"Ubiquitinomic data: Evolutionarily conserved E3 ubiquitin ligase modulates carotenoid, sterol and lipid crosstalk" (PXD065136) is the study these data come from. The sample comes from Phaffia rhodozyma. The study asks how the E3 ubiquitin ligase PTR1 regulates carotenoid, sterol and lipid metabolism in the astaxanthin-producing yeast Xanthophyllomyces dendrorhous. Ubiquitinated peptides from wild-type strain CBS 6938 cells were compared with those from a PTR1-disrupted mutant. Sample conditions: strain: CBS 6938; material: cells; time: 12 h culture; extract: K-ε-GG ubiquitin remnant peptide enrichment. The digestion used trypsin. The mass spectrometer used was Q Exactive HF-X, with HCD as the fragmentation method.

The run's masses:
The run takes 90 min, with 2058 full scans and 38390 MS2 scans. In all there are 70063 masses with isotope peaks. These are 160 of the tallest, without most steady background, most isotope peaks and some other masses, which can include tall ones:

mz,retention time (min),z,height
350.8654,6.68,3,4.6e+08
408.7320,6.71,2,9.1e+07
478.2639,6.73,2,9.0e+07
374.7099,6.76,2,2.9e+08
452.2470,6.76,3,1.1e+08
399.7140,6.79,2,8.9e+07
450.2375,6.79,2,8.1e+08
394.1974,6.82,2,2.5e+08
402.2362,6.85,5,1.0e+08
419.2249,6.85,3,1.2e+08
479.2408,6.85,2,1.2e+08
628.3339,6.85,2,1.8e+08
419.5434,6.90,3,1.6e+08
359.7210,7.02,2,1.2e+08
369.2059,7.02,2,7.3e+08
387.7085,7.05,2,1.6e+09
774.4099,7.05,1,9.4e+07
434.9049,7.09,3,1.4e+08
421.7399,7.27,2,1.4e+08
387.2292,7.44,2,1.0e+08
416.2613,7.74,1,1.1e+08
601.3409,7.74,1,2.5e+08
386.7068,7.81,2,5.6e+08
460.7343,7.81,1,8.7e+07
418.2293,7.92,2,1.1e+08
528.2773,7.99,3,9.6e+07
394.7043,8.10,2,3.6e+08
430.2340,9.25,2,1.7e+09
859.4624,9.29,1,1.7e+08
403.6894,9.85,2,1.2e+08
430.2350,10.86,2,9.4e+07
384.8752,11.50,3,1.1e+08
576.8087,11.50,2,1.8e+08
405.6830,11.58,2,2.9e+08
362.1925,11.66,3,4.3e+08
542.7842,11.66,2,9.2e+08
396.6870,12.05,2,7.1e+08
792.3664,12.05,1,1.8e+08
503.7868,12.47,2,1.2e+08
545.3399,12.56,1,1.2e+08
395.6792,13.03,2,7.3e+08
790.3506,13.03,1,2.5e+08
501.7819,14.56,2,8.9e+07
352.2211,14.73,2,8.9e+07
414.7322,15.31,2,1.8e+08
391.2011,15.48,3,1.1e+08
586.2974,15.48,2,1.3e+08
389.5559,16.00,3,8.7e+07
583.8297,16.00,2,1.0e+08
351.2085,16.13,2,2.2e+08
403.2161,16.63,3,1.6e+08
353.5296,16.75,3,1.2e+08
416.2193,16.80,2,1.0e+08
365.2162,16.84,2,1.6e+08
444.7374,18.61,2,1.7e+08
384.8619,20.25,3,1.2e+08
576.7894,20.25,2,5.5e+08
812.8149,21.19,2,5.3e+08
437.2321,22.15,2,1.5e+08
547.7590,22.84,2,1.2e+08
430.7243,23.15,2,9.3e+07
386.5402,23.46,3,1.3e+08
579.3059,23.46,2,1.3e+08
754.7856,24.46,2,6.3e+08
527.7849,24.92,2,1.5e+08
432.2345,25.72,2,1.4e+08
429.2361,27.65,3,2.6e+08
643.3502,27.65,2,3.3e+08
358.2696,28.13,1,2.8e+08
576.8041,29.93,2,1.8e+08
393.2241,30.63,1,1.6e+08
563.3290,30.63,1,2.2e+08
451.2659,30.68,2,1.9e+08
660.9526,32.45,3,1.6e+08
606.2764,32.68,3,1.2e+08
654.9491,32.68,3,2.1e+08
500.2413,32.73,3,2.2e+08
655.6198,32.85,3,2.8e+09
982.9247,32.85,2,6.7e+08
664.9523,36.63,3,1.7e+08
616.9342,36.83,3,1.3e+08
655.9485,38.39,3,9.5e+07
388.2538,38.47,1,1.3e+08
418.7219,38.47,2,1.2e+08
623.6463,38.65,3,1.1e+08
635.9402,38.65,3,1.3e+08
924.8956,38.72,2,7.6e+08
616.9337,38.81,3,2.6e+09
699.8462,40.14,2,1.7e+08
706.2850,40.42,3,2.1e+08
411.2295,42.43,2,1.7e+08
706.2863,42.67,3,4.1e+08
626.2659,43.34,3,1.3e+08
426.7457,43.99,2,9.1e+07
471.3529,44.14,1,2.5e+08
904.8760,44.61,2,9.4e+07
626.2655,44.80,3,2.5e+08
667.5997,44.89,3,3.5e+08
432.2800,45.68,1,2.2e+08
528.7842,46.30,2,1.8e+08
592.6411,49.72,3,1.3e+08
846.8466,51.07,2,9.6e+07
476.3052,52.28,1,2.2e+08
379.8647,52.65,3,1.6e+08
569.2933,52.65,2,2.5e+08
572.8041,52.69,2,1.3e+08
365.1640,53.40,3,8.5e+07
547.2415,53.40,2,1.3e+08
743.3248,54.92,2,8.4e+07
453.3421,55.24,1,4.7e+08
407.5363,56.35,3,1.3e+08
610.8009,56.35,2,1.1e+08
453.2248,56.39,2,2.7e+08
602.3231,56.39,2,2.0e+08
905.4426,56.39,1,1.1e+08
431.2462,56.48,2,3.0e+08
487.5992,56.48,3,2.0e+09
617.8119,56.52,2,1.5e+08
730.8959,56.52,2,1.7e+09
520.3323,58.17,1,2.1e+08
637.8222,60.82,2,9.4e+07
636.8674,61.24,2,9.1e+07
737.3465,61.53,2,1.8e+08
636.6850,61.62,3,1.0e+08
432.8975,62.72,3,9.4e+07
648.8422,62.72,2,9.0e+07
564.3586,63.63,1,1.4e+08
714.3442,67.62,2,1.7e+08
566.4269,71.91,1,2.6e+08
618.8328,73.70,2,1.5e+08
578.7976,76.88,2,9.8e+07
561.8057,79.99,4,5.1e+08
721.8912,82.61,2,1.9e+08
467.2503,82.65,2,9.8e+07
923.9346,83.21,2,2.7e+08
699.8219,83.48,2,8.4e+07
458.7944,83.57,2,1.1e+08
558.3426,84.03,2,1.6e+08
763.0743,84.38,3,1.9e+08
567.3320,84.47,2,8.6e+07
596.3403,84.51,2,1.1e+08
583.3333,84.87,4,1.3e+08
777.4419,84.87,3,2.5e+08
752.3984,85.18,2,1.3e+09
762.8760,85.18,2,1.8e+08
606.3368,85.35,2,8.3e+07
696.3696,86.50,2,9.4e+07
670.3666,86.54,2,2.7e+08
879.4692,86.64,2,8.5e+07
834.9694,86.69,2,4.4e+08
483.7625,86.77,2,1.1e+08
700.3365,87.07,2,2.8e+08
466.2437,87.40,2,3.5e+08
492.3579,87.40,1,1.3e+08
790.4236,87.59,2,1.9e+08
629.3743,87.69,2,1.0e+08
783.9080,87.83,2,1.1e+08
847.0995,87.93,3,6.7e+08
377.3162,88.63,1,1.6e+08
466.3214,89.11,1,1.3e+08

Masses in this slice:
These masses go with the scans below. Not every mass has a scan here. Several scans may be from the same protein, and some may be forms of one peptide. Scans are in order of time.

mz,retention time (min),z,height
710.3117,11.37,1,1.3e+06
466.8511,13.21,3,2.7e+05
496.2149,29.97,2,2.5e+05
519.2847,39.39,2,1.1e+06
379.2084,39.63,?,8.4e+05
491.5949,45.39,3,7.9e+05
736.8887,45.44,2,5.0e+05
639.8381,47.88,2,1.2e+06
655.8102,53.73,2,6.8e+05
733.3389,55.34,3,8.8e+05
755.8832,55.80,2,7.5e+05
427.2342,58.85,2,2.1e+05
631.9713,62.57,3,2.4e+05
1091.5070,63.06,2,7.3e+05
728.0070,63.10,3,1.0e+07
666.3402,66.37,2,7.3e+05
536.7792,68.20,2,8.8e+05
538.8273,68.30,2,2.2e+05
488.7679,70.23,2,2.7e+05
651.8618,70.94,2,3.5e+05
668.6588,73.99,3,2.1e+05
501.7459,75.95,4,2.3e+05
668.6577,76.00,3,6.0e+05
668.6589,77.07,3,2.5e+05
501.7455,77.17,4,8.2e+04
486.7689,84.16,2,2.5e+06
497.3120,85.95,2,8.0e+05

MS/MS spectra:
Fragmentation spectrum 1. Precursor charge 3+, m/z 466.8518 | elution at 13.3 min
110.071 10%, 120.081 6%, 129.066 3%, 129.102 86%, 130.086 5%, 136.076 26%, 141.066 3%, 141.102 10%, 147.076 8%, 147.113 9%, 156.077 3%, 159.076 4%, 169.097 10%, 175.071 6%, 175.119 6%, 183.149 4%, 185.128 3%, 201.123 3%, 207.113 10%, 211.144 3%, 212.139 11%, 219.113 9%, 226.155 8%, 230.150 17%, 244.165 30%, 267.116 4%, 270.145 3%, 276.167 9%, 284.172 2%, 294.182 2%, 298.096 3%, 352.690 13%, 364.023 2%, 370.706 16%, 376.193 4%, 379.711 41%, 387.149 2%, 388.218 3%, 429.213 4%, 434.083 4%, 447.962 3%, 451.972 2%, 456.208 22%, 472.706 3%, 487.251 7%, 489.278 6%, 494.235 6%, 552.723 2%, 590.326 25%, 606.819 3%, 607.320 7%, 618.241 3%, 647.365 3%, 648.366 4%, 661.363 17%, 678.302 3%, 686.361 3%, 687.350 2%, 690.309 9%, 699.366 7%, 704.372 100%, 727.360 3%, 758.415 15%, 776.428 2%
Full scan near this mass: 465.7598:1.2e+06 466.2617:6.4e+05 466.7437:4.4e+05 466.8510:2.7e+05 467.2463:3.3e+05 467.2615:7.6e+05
Candidate peptides:
- YMC[Carbamidomethyl]HEAC[Carbamidomethyl]YHK (90%)
Protein: protein kinase C (A0A0F7SJV3, Phaffia rhodozyma)
Peak assignments: imm. H at 110.071 | y1-H2O at 129.102 | y1-NH3 at 130.086 | imm. Y at 136.076 | y1 at 147.113 | a2 at 267.116 | y2 at 284.172 | y7++ at 472.706 | y8++ at 552.723 | y9++ at 618.241 | y5 at 678.302

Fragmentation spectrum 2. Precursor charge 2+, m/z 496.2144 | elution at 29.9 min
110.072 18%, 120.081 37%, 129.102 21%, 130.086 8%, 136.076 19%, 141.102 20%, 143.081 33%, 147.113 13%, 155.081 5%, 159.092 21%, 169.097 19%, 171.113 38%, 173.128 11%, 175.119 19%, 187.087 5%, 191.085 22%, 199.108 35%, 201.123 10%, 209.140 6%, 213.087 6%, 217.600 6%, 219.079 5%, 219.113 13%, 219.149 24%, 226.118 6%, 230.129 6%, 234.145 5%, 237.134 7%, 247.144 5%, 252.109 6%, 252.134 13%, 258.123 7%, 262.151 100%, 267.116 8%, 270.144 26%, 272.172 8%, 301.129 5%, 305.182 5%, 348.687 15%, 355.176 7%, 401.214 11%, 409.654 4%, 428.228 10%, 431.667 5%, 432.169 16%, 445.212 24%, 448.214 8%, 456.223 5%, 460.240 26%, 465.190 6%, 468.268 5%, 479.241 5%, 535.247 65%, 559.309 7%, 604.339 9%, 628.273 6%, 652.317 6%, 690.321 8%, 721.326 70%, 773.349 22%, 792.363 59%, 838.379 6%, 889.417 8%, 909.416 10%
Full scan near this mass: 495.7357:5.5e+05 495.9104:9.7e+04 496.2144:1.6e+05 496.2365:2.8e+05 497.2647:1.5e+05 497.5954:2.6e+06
Candidate peptides: unidentified
Several fragments fit a peptide of similar m/z: TPAWSADSR/2 at m/z 495.74, with y1 at 175.119 | b2 at 199.108 | y2 at 262.151 | b3 at 270.144 | y4 at 448.214 | b4 at 456.223 | y5 at 535.247 | y6 at 721.326 | y7 at 792.363 | y8 at 889.417

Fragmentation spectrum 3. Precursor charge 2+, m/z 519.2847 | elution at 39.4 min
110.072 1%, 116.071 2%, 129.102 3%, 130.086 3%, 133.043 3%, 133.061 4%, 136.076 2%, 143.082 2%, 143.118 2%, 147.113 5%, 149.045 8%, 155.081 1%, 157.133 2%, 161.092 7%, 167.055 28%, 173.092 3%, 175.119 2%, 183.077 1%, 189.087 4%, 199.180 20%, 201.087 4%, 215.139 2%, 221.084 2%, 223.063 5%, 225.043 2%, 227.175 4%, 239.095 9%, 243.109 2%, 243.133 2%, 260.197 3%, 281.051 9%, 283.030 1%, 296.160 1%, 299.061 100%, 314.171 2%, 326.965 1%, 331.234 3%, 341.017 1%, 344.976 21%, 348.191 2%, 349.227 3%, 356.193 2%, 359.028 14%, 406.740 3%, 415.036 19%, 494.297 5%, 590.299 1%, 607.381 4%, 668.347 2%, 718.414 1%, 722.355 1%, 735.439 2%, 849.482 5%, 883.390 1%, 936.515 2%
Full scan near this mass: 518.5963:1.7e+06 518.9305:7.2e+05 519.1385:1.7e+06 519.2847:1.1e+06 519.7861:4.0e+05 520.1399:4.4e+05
Candidate peptides:
- TSNQLYAIK (90%)
Protein: protein kinase C (A0A0F7SJV3, Phaffia rhodozyma)
Peak assignments: y1-H2O at 129.102 | y1-NH3 at 130.086 | imm. Y at 136.076 | y1 at 147.113 | a2 at 161.092 | b2 at 189.087 | y2 at 260.197 | y3 at 331.234 | y4 at 494.297 | y5 at 607.381 | y6-NH3 at 718.414 | y6 at 735.439 | y7 at 849.482 | y8 at 936.515

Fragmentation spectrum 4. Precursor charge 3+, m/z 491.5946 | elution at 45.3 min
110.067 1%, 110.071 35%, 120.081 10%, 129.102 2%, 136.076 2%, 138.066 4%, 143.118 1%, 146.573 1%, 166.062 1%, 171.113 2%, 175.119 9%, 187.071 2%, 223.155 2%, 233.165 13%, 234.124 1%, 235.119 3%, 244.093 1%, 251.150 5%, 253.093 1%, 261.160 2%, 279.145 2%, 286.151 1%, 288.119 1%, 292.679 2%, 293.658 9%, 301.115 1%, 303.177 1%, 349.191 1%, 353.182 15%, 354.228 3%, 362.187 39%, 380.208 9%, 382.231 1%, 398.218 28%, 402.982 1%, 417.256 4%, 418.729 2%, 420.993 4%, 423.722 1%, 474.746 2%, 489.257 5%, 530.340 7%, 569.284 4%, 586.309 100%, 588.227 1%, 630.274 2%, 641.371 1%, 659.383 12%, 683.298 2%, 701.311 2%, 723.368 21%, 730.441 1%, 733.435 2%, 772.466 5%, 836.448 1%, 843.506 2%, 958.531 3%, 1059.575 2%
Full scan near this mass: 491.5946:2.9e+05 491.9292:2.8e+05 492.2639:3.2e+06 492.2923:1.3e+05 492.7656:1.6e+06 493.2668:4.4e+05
Candidate peptides:
- LGGGETDALEIK[GG]R (99%)
Protein: protein kinase C (A0A0F7SJV3, Phaffia rhodozyma)
Peak assignments: a2 at 143.118 | b2 at 171.113 | y1 at 175.119 | internal GGE at 244.093 | internal GET at 288.119 | internal GGGE at 301.115 | y2 at 417.256 | y3 at 530.340 | b7 at 630.274 | y4-H2O at 641.371 | y4 at 659.383 | b8-H2O at 683.298 | b8 at 701.311 | y5 at 772.466 | y6 at 843.506 | y7 at 958.531 | y8 at 1059.575
Likely interfering peptide: FLHPWQR/2 at m/z 492.26, with b2 at 261.160 | y2 at 303.177 | b3 at 398.218 | y3 at 489.257 | y4 at 586.309 | y5 at 723.368 | y6 at 836.448

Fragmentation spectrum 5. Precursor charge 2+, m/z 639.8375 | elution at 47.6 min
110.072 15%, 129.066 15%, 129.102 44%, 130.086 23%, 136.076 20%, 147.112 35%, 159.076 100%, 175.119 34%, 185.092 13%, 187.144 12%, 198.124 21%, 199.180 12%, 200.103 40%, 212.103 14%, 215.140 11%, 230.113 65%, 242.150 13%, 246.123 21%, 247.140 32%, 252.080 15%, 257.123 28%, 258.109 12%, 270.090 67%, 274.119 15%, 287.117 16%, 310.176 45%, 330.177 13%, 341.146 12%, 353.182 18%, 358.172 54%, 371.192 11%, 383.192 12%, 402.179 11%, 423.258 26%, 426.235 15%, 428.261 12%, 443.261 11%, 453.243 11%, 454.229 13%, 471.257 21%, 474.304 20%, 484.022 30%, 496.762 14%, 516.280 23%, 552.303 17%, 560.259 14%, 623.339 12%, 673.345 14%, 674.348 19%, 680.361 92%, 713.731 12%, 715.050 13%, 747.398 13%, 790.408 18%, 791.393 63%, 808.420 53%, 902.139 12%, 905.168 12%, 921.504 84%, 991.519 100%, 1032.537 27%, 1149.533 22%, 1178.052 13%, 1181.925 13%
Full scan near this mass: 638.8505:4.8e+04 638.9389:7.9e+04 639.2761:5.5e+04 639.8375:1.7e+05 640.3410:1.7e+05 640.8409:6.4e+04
Candidate peptides:
- TGAQLQGAELYK (99%)
Protein: Cullin-1 (A0A0F7SSL9, Phaffia rhodozyma)
Peak assignments: internal GA at 129.066 | y1-H2O at 129.102 | y1-NH3 at 130.086 | imm. Y at 136.076 | y1 at 147.112 | b2 at 159.076 | internal AQ at 200.103 | b3-H2O at 212.103 | b3 at 230.113 | internal QL at 242.150 | internal GAQ at 257.123 | internal GAE at 258.109 | y2 at 310.176 | a4 at 330.177 | b4-NH3 at 341.146 | b4 at 358.172 | internal GAEL at 371.192 | y3 at 423.258 | a5 at 443.261 | b5-H2O at 453.243 | b5-NH3 at 454.229 | b5 at 471.257 | y9-H2O++ at 516.280 | y4 at 552.303 | y5 at 623.339 | y6 at 680.361 | y7-H2O at 790.408 | y7-NH3 at 791.393 | y7 at 808.420 | y8 at 921.504 | y9-NH3 at 1032.537

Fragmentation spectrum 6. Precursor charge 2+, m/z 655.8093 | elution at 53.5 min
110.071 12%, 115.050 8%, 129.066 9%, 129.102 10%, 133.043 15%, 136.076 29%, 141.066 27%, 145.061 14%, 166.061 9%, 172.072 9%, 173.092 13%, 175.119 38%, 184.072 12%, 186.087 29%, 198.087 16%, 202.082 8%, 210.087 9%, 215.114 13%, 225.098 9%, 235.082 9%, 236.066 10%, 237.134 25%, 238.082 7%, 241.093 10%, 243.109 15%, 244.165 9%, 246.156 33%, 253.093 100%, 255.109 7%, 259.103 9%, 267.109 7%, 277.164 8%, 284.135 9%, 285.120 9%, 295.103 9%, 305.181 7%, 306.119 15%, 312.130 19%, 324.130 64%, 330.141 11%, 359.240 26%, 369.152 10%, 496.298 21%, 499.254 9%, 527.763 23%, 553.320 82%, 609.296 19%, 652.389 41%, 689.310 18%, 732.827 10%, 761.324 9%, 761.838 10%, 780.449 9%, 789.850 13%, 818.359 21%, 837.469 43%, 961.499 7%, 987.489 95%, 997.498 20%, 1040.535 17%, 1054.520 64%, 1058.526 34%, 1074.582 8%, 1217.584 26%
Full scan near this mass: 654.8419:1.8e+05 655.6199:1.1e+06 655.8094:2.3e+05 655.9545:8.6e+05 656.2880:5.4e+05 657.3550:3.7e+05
Candidate peptides:
- DHAPEASELWR (60%)
Protein: Cytochrome c oxidase, subunit VIa/COX13 (A0A0F7SHP4, Phaffia rhodozyma), if the peptide is right
Peak assignments: imm. H at 110.071 | y1 at 175.119 | a2 at 225.098 | b2-H2O at 235.082 | b2 at 253.093 | b3-H2O at 306.119 | b3 at 324.130 | y8 at 987.489 | y9 at 1058.526
Likely interfering peptide: GGAGSGGGSC[Carbamidomethyl]YGC[Carbamidomethyl]GQVGHLAR/3 at m/z 655.62, with b2 at 115.050 | b3 at 186.087 | b4 at 243.109 | y2 at 246.156 | b5 at 330.141 | y3 at 359.240 | y4 at 496.298 | y5 at 553.320 | y6 at 652.389 | y7 at 780.449 | y8 at 837.469 | y9 at 997.498 | y10 at 1054.520 | y11 at 1217.584

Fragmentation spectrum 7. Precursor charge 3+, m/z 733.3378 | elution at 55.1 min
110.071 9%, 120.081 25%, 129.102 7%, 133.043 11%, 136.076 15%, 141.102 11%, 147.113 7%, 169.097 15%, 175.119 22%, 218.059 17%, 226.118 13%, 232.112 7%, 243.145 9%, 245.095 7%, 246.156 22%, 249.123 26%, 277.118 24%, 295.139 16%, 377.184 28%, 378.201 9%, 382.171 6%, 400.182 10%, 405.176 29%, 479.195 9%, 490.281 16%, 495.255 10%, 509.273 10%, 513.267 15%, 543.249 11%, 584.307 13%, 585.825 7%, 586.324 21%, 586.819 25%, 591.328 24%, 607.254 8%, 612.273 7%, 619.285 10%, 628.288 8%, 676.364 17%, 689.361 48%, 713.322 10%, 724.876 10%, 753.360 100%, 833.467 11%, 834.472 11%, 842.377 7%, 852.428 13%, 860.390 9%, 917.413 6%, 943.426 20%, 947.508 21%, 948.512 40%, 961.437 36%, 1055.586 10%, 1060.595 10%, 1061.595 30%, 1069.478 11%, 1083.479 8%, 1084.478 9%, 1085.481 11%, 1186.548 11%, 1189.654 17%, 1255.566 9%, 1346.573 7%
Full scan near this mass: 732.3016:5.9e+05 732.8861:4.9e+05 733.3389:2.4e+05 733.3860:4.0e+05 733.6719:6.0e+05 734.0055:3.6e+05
Candidate peptides:
- SSNSVHTFTPAGC[Carbamidomethyl]VPM[Oxidation]YAQK (99%)
Protein: Cytochrome c oxidase, subunit VIa/COX13 (A0A0F7SHP4, Phaffia rhodozyma)
Peak assignments: imm. H at 110.071 | imm. F at 120.081 | y1-H2O at 129.102 | imm. C(cam) at 133.043 | imm. Y at 136.076 | y1 at 147.113 | internal PAG at 226.118 | y6++ at 377.184 | internal PM[Oxidation]YA at 479.195 | y4 at 509.273 | internal PM[Oxidation]YAQ at 607.254 | b6 at 612.273 | y11++ at 619.285 | y6-CH4SO at 689.361 | b7 at 713.322 | y6 at 753.360 | b8-H2O at 842.377 | y7 at 852.428 | b8 at 860.390 | b9-H2O at 943.426 | b9 at 961.437 | y9 at 1069.478 | b12 at 1186.548 | b13 at 1346.573

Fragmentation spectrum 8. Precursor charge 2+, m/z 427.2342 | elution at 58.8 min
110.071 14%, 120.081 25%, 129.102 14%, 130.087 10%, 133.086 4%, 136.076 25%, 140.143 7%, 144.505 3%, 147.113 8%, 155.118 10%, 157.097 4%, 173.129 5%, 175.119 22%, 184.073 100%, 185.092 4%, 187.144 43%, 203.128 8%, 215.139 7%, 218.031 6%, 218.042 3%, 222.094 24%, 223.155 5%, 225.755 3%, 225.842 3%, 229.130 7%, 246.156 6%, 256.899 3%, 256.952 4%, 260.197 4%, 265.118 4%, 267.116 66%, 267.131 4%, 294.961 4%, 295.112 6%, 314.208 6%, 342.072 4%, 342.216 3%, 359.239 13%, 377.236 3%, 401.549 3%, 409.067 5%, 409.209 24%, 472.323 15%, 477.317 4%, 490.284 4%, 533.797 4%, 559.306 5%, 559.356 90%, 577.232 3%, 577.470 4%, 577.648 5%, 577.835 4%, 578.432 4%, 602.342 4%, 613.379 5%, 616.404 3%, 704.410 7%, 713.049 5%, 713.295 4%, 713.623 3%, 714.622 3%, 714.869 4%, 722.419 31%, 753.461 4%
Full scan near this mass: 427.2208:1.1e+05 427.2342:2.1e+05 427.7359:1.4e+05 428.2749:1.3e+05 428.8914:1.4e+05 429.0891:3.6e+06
Candidate peptides:
- MYSLLAR (99%)
Protein: Cullin-1 (A0A0F7SSL9, Phaffia rhodozyma)
Peak assignments: imm. Y at 136.076 | y1 at 175.119 | y2-NH3 at 229.130 | y2 at 246.156 | a2 at 267.116 | b2 at 295.112 | internal SLL at 314.208 | y3-NH3 at 342.216 | y3 at 359.239 | y4 at 472.323 | y5 at 559.356 | y6-H2O at 704.410 | y6 at 722.419

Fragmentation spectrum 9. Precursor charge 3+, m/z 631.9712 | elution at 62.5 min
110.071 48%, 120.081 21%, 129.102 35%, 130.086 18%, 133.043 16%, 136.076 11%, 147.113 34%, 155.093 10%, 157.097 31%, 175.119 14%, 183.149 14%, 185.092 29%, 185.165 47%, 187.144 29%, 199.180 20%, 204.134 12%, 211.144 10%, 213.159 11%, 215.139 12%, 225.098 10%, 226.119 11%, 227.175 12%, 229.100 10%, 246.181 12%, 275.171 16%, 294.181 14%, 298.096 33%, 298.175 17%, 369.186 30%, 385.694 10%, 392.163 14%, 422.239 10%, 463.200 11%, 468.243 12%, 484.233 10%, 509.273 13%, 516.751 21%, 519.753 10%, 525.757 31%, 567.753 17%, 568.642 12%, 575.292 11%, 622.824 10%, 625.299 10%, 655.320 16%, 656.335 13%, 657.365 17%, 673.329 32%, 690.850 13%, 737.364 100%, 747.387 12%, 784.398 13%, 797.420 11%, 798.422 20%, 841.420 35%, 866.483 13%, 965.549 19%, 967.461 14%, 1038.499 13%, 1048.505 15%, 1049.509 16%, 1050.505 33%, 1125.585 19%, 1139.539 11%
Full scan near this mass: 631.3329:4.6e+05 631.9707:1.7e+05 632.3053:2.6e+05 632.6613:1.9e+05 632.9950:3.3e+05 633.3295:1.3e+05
Candidate peptides:
- SVHTFTPAGC[Carbamidomethyl]VPMYAQK (90%)
Protein: Cytochrome c oxidase, subunit VIa/COX13 (A0A0F7SHP4, Phaffia rhodozyma)
Peak assignments: imm. H at 110.071 | imm. F at 120.081 | y1-H2O at 129.102 | y1-NH3 at 130.086 | imm. C(cam) at 133.043 | imm. Y at 136.076 | y1 at 147.113 | internal PAG at 226.119 | y2 at 275.171 | y6++ at 369.186 | b7++ at 385.694 | internal PMY at 392.163 | internal PMYA at 463.200 | y4 at 509.273 | b6-H2O at 655.320 | b6 at 673.329 | y6 at 737.364 | b8 at 841.420 | b11-H2O at 1139.539

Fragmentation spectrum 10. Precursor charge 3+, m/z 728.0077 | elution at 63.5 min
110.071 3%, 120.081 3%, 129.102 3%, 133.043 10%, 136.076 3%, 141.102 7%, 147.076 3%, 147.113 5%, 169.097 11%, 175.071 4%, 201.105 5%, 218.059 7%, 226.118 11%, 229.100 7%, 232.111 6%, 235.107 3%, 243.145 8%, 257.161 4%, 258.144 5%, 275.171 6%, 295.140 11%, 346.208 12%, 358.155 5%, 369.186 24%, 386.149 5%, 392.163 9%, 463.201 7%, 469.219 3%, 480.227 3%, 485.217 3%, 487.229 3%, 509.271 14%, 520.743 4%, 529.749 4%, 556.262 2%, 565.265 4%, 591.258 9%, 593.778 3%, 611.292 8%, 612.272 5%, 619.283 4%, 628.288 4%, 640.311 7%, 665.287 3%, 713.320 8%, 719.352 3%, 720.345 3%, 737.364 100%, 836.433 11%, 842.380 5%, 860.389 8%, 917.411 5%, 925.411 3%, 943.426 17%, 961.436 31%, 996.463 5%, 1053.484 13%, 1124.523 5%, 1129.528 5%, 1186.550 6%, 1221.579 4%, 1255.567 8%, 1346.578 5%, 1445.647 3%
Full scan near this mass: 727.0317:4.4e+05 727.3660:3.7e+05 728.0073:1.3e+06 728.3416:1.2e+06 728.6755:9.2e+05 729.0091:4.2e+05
Against scan 7, this peptide measures about 15.99 Da lighter. Recurring here: that scan's b6, b7, b8, b9, b12, b13, y1 and y4. Shifted by that mass, divided by the ion's charge: that scan's y6 to 737.364, y6++ to 369.186, y7 to 836.433, y9 to 1053.484, y11++ to 611.292.
Candidate peptides:
- SSNSVHTFTPAGC[Carbamidomethyl]VPMYAQK (99%)
Protein: Cytochrome c oxidase, subunit VIa/COX13 (A0A0F7SHP4, Phaffia rhodozyma)
Peak assignments: imm. H at 110.071 | imm. F at 120.081 | y1-H2O at 129.102 | imm. C(cam) at 133.043 | imm. Y at 136.076 | internal PA-CO at 141.102 | a2 at 147.076 | y1 at 147.113 | internal PA at 169.097 | b2 at 175.071 | internal PM-CO at 201.105 | internal GC[Carbamidomethyl] at 218.059 | internal PAG at 226.118 | internal PM at 229.100 | internal YA at 235.107 | y2-H2O at 257.161 | y2-NH3 at 258.144 | y2 at 275.171 | y3 at 346.208 | y6++ at 369.186 | internal PAGC[Carbamidomethyl] at 386.149 | internal PMY at 392.163 | internal PMYA at 463.201 | internal PAGC[Carbamidomethyl]V at 485.217 | internal HTFT at 487.229 | y4 at 509.271 | b10-H2O++ at 520.743 | b10++ at 529.749 | b11-H2O++ at 556.262 | b11++ at 565.265 | internal PMYAQ at 591.258 | b12++ at 593.778 | y11++ at 611.292 | b6 at 612.272 | y5 at 640.311 | b7 at 713.320 | y6 at 737.364 | y7 at 836.433 | b8-H2O at 842.380 | b8 at 860.389 | b9-H2O at 943.426 | b9 at 961.436 | y8 at 996.463 | y9 at 1053.484 | y10 at 1124.523 | b11 at 1129.528 | b12 at 1186.550 | y11 at 1221.579 | b13 at 1346.578 | b14 at 1445.647

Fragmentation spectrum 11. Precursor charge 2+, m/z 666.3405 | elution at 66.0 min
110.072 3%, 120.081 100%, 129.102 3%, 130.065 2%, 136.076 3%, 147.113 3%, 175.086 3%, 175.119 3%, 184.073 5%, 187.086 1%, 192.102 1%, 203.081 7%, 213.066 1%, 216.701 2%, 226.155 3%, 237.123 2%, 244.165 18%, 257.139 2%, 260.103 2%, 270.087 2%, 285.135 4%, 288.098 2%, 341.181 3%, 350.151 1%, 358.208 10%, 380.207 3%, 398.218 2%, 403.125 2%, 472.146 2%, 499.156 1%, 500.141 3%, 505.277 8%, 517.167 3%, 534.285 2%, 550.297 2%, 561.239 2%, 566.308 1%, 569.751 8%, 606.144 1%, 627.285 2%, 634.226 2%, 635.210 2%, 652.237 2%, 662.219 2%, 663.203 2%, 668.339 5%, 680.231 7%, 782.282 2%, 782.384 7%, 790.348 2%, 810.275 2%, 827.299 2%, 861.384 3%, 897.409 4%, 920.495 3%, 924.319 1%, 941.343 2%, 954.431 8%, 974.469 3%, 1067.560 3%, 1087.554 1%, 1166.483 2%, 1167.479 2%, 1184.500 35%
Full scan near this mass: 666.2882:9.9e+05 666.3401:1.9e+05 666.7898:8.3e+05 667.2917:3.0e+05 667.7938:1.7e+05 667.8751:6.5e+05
Candidate peptides:
- YTFGAK[GG]FIDR (90%)
Protein: Cullin-1 (A0A0F7SSL9, Phaffia rhodozyma)
Peak assignments: imm. F at 120.081 | imm. Y at 136.076 | y1 at 175.119 | a2 at 237.123 | y8++ at 534.285 | y4 at 550.297 | b6 at 782.384 | y7 at 920.495 | y8 at 1067.560

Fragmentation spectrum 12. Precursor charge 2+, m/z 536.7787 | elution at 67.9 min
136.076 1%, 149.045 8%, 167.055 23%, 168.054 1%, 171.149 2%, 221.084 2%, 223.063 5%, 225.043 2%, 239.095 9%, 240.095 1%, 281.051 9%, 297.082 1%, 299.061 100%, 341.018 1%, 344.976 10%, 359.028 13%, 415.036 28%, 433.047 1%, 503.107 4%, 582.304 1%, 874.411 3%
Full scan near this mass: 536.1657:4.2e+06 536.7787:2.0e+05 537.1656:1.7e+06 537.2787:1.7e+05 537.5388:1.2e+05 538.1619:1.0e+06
Candidate peptides:
- VVYEYMLR (90%)
Protein: Cytochrome c oxidase, subunit VIa/COX13 (A0A0F7SHP4, Phaffia rhodozyma)
Peak assignments: imm. Y at 136.076 | a2 at 171.149 | y4 at 582.304 | y6 at 874.411

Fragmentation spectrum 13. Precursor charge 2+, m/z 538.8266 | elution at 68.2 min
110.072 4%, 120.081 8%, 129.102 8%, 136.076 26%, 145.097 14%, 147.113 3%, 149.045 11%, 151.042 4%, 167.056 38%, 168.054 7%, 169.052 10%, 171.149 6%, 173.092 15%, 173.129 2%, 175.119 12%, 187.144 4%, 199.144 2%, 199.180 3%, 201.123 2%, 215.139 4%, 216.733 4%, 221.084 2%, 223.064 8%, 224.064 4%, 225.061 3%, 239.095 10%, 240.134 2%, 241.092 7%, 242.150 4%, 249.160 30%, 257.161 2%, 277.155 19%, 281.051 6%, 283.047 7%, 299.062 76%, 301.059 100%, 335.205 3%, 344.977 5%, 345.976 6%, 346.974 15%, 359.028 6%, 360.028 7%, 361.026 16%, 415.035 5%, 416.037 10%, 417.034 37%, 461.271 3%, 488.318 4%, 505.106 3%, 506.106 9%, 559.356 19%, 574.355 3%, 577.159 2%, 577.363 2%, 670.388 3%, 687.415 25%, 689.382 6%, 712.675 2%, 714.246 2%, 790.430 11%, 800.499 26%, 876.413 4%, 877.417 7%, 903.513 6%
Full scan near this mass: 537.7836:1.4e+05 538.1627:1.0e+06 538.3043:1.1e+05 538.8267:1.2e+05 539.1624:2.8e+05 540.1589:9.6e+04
Candidate peptides:
- YLIQATIVR (99%)
Protein: Cullin-1 (A0A0F7SSL9, Phaffia rhodozyma)
Peak assignments: imm. Y at 136.076 | y1 at 175.119 | a2 at 249.160 | y2-NH3 at 257.161 | b2 at 277.155 | y6-H2O++ at 335.205 | y4 at 488.318 | y5 at 559.356 | y6-NH3 at 670.388 | y6 at 687.415 | y7 at 800.499
Likely interfering peptide: TALTDLSNLK/2 at m/z 538.30, with y1 at 147.113 | b2 at 173.092 | y4 at 461.271 | y5 at 574.355 | y6 at 689.382 | y7 at 790.430 | y8 at 903.513

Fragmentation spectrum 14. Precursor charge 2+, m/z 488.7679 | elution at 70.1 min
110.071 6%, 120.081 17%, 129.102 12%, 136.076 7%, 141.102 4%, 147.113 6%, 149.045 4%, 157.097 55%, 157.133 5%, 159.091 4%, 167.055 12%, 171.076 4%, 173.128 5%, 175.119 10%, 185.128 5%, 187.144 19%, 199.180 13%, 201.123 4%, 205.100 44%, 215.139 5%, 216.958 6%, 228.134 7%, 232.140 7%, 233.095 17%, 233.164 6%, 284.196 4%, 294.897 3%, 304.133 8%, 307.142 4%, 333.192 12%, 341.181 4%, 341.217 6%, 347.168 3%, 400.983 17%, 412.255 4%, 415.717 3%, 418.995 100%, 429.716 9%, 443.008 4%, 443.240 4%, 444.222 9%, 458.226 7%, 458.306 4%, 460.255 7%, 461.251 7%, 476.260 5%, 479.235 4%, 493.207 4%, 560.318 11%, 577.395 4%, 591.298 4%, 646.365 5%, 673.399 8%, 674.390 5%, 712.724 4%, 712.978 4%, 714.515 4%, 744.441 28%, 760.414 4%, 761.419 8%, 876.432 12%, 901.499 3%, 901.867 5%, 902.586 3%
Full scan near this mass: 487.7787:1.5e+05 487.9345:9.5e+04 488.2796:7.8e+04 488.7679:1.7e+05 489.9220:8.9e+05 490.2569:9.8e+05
Candidate peptides:
- TMALVQWK (99%)
Protein: Cullin-1 (A0A0F7SSL9, Phaffia rhodozyma)
Peak assignments: y1-H2O at 129.102 | y1 at 147.113 | imm. W at 159.091 | a2 at 205.100 | b2 at 233.095 | internal ALV at 284.196 | b3 at 304.133 | y2 at 333.192 | internal LVQ at 341.217 | internal ALVQ at 412.255 | y3-H2O at 443.240 | y3-NH3 at 444.222 | y3 at 461.251 | y4 at 560.318 | y5 at 673.399 | y6 at 744.441

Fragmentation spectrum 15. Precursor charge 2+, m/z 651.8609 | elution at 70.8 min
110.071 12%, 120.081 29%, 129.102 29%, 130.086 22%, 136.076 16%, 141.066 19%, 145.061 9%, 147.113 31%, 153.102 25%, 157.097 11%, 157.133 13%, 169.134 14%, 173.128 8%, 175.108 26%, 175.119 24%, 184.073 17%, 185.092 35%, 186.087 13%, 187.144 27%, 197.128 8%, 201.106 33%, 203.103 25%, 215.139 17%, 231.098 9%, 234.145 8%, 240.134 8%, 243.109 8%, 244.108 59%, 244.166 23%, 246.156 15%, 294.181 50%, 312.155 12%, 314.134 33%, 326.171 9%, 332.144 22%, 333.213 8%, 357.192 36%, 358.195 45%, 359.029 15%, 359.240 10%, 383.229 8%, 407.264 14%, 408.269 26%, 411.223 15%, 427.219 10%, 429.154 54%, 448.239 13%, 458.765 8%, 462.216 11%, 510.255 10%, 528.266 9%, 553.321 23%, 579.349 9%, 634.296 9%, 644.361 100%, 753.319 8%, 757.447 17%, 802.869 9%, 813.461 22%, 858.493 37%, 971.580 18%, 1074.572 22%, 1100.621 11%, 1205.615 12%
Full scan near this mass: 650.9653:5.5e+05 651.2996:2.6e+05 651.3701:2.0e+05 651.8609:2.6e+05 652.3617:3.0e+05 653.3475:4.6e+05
Candidate peptides:
- TTELTIPVDVSK (99%)
Protein: Cullin-1 (A0A0F7SSL9, Phaffia rhodozyma)
Peak assignments: y1-H2O at 129.102 | y1-NH3 at 130.086 | y1 at 147.113 | a2 at 175.108 | b2-H2O at 185.092 | b2 at 203.103 | y2 at 234.145 | internal PVD at 312.155 | b3-H2O at 314.134 | b3 at 332.144 | y3 at 333.213 | internal PVDV at 411.223 | b4-H2O at 427.219 | y4 at 448.239 | b5-H2O at 528.266 | y6 at 644.361 | y7 at 757.447 | y8 at 858.493 | y9 at 971.580 | y10 at 1100.621

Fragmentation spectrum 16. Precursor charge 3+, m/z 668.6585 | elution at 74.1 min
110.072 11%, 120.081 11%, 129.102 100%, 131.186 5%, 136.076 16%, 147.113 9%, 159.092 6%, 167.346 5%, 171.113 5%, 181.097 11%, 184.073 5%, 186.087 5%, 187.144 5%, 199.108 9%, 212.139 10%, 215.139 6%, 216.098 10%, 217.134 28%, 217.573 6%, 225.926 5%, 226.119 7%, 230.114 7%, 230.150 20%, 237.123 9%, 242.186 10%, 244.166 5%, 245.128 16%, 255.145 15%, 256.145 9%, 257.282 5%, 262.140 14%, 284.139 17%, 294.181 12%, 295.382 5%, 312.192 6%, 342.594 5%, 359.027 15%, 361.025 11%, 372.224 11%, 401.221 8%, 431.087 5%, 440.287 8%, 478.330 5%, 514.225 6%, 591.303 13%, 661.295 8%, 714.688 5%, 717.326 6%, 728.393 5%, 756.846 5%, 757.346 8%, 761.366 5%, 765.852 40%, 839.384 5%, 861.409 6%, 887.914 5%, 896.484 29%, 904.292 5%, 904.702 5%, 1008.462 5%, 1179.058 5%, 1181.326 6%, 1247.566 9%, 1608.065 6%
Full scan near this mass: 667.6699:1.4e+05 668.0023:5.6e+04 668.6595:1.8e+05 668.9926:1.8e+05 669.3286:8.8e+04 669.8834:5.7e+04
Candidate peptides:
- TKPFPWSGNQSLFHN[Deamidated]DK (98%)
Protein: Cytochrome c oxidase, subunit VIa/COX13 (A0A0F7SHP4, Phaffia rhodozyma)
Peak assignments: imm. H at 110.072 | imm. F at 120.081 | y1-H2O at 129.102 | y1 at 147.113 | imm. W at 159.092 | b2-H2O at 212.139 | b2 at 230.150 | y2 at 262.140 | y4 at 514.225 | y5 at 661.295 | y12++ at 717.326 | y13-H2O++ at 756.846 | y6-NH3 at 757.346 | y13++ at 765.852 | y14++ at 839.384 | y7 at 861.409 | y15++ at 887.914 | y11 at 1247.566

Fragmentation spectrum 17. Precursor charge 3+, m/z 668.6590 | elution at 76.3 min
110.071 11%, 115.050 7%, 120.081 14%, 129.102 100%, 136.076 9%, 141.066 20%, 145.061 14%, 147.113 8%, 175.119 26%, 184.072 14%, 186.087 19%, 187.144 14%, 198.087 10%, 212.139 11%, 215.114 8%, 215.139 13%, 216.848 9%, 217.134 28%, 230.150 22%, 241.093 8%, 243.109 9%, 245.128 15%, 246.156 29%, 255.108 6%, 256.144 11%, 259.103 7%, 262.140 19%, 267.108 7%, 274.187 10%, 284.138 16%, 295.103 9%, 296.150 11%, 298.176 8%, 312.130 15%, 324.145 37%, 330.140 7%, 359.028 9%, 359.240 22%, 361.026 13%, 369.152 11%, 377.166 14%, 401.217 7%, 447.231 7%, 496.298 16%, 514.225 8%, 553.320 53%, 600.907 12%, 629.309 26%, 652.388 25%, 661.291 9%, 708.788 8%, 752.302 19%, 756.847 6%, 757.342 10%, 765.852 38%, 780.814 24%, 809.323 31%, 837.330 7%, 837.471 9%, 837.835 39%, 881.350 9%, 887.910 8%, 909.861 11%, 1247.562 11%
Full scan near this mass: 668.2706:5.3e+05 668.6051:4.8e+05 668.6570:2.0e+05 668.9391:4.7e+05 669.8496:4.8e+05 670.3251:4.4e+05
The same precursor as scan 16, but 2 min later. The peaks in common include that scan's b2, y1, y2, y4, y5, y11, y13++ and y15++.
Candidate peptides:
- TKPFPWSGNQSLFHN[Deamidated]DK (99%)
Protein: Cytochrome c oxidase, subunit VIa/COX13 (A0A0F7SHP4, Phaffia rhodozyma)
Peak assignments: imm. H at 110.071 | imm. F at 120.081 | y1-H2O at 129.102 | y1 at 147.113 | b2-H2O at 212.139 | b2 at 230.150 | internal SGN-H2O at 241.093 | internal SGN at 259.103 | y2 at 262.140 | internal NQS-H2O at 312.130 | internal NQS at 330.140 | y3 at 377.166 | y4 at 514.225 | y5 at 661.291 | y13-H2O++ at 756.847 | y13-H2O++ 13C at 757.342 | y13++ at 765.852 | y15++ at 887.910 | y11 at 1247.562

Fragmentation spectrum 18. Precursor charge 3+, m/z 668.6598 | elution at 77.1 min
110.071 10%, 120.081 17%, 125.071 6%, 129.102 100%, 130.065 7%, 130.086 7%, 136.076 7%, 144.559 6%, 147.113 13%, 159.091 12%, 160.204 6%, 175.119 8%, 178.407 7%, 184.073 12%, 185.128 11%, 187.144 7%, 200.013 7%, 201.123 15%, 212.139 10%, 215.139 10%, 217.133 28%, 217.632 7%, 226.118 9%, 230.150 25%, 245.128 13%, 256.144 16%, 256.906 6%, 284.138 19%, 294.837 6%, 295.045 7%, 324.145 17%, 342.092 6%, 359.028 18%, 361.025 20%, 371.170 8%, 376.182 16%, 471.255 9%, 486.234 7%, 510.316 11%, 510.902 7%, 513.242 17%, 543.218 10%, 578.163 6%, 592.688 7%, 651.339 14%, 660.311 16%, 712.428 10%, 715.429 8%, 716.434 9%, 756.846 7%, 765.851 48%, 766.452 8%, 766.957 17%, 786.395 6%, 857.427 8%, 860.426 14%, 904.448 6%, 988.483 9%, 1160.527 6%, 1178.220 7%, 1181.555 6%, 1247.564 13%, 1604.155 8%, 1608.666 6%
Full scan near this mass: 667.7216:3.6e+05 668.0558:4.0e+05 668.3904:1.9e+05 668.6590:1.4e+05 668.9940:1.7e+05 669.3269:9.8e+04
Same precursor as scan 17. A modification may sit on another residue here, which would move the fragments between the two sites. Recurring here: that scan's b2, y1, y11 and y13++.
Candidate peptides:
- TKPFPWSGN[Deamidated]QSLFHNDK (95%)
Protein: Cytochrome c oxidase, subunit VIa/COX13 (A0A0F7SHP4, Phaffia rhodozyma)
Peak assignments: imm. H at 110.071 | imm. F at 120.081 | y1-H2O at 129.102 | y1-NH3 at 130.086 | y1 at 147.113 | imm. W at 159.091 | b2-H2O at 212.139 | b2 at 230.150 | internal PWS at 371.170 | y3 at 376.182 | y8-NH3++ at 486.234 | y4 at 513.242 | internal PWSGN[Deamidated] at 543.218 | y5 at 660.311 | y13-H2O++ at 756.846 | y13++ at 765.851 | y7 at 860.426 | y8 at 988.483 | y10 at 1160.527 | y11 at 1247.564

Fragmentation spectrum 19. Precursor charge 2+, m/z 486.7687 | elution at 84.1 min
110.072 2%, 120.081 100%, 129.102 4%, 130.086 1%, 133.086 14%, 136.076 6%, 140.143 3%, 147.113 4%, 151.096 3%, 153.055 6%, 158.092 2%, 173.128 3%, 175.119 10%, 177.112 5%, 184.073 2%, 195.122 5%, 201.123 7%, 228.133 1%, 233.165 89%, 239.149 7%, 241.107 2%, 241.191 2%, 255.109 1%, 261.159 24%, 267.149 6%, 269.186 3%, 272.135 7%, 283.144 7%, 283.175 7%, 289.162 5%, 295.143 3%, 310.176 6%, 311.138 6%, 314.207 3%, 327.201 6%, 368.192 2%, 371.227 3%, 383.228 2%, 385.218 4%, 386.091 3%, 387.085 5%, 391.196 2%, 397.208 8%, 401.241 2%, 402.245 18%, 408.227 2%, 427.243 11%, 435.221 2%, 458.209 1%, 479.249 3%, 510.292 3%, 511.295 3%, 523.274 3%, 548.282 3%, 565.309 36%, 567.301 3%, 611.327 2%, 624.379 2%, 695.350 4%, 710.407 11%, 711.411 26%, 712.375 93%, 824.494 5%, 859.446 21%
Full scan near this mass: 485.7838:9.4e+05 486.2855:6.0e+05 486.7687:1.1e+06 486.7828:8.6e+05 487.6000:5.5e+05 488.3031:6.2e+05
Candidate peptides:
- LFFYLNR (99%)
Protein: Cullin-1 (A0A0F7SSL9, Phaffia rhodozyma)
Peak assignments: imm. F at 120.081 | imm. Y at 136.076 | y1-NH3 at 158.092 | y1 at 175.119 | internal LN at 228.133 | a2 at 233.165 | b2 at 261.159 | internal FF-CO at 267.149 | y2-NH3 at 272.135 | internal FY-CO at 283.144 | y2 at 289.162 | internal FF at 295.143 | internal FY at 311.138 | y3-NH3 at 385.218 | internal YLN at 391.196 | y3 at 402.245 | b3 at 408.227 | internal FFY at 458.209 | y4-NH3 at 548.282 | y4 at 565.309 | y5-NH3 at 695.350 | y5 at 712.375 | y6 at 859.446

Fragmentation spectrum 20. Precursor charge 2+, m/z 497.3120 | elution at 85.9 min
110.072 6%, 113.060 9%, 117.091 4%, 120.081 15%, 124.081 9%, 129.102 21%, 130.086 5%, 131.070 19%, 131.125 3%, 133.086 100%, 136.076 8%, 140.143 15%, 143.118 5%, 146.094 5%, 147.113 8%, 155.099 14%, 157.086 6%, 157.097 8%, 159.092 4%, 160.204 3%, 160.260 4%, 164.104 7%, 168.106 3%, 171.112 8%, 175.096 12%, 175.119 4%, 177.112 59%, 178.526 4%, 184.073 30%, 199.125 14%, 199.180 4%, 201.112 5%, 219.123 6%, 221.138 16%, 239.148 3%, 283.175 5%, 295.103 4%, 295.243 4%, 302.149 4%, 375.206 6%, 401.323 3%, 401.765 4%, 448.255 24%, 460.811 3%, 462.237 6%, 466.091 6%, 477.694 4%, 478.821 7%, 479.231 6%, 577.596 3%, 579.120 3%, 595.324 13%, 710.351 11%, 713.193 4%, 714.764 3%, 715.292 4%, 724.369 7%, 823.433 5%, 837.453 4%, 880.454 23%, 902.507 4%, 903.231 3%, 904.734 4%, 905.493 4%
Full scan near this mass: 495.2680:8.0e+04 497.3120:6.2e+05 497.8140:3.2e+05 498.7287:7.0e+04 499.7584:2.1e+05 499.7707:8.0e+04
Candidate peptides: none found

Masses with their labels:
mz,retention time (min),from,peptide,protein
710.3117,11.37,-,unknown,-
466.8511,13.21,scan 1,YMC[Carbamidomethyl]HEAC[Carbamidomethyl]YHK,protein kinase C (A0A0F7SJV3)
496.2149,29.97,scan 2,unknown,-
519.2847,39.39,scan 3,TSNQLYAIK,protein kinase C (A0A0F7SJV3)
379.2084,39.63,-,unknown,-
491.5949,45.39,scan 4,LGGGETDALEIK[GG]R,protein kinase C (A0A0F7SJV3)
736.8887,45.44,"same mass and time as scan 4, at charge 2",LGGGETDALEIK[GG]R,protein kinase C (A0A0F7SJV3)
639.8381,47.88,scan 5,TGAQLQGAELYK,Cullin-1 (A0A0F7SSL9)
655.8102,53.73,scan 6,DHAPEASELWR (uncertain),"Cytochrome c oxidase, subunit VIa/COX13 (A0A0F7SHP4), if the peptide is right"
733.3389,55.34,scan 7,SSNSVHTFTPAGC[Carbamidomethyl]VPM[Oxidation]YAQK,"Cytochrome c oxidase, subunit VIa/COX13 (A0A0F7SHP4)"
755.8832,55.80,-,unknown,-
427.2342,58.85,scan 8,MYSLLAR,Cullin-1 (A0A0F7SSL9)
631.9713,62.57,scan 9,SVHTFTPAGC[Carbamidomethyl]VPMYAQK,"Cytochrome c oxidase, subunit VIa/COX13 (A0A0F7SHP4)"
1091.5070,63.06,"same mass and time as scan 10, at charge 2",SSNSVHTFTPAGC[Carbamidomethyl]VPMYAQK,"Cytochrome c oxidase, subunit VIa/COX13 (A0A0F7SHP4)"
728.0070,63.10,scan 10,SSNSVHTFTPAGC[Carbamidomethyl]VPMYAQK,"Cytochrome c oxidase, subunit VIa/COX13 (A0A0F7SHP4)"
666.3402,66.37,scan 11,YTFGAK[GG]FIDR,Cullin-1 (A0A0F7SSL9)
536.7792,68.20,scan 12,VVYEYMLR,"Cytochrome c oxidase, subunit VIa/COX13 (A0A0F7SHP4)"
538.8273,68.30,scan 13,YLIQATIVR,Cullin-1 (A0A0F7SSL9)
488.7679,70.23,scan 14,TMALVQWK,Cullin-1 (A0A0F7SSL9)
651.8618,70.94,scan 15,TTELTIPVDVSK,Cullin-1 (A0A0F7SSL9)
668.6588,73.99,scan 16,TKPFPWSGNQSLFHN[Deamidated]DK,"Cytochrome c oxidase, subunit VIa/COX13 (A0A0F7SHP4)"
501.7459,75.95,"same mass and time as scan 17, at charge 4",TKPFPWSGNQSLFHN[Deamidated]DK,"Cytochrome c oxidase, subunit VIa/COX13 (A0A0F7SHP4)"
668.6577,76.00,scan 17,TKPFPWSGNQSLFHN[Deamidated]DK,"Cytochrome c oxidase, subunit VIa/COX13 (A0A0F7SHP4)"
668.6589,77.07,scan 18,TKPFPWSGN[Deamidated]QSLFHNDK,"Cytochrome c oxidase, subunit VIa/COX13 (A0A0F7SHP4)"
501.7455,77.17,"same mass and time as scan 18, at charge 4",TKPFPWSGN[Deamidated]QSLFHNDK,"Cytochrome c oxidase, subunit VIa/COX13 (A0A0F7SHP4)"
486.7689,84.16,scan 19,LFFYLNR,Cullin-1 (A0A0F7SSL9)
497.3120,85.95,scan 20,unknown,-

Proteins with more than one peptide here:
- Scans 1, 3 and 4: 3 peptides of protein kinase C (A0A0F7SJV3, Phaffia rhodozyma). These scans cover residues 464-473, 827-835 and 1049-1061 of its 1134 residues.
- Scans 5, 8, 11, 13, 14, 15 and 19: 7 peptides of Cullin-1 (A0A0F7SSL9, Phaffia rhodozyma). These scans cover residues 69-80, 116-132, 151-158, 313-319, 573-584 and 723-731 of its 790 residues.
- Scans 7, 9, 10, 12, 16, 17 and 18: 4 peptides of Cytochrome c oxidase, subunit VIa/COX13 (A0A0F7SHP4, Phaffia rhodozyma). These scans cover residues 22-41, 118-125 and 127-143 of its 154 residues. Scan 6 may belong here too.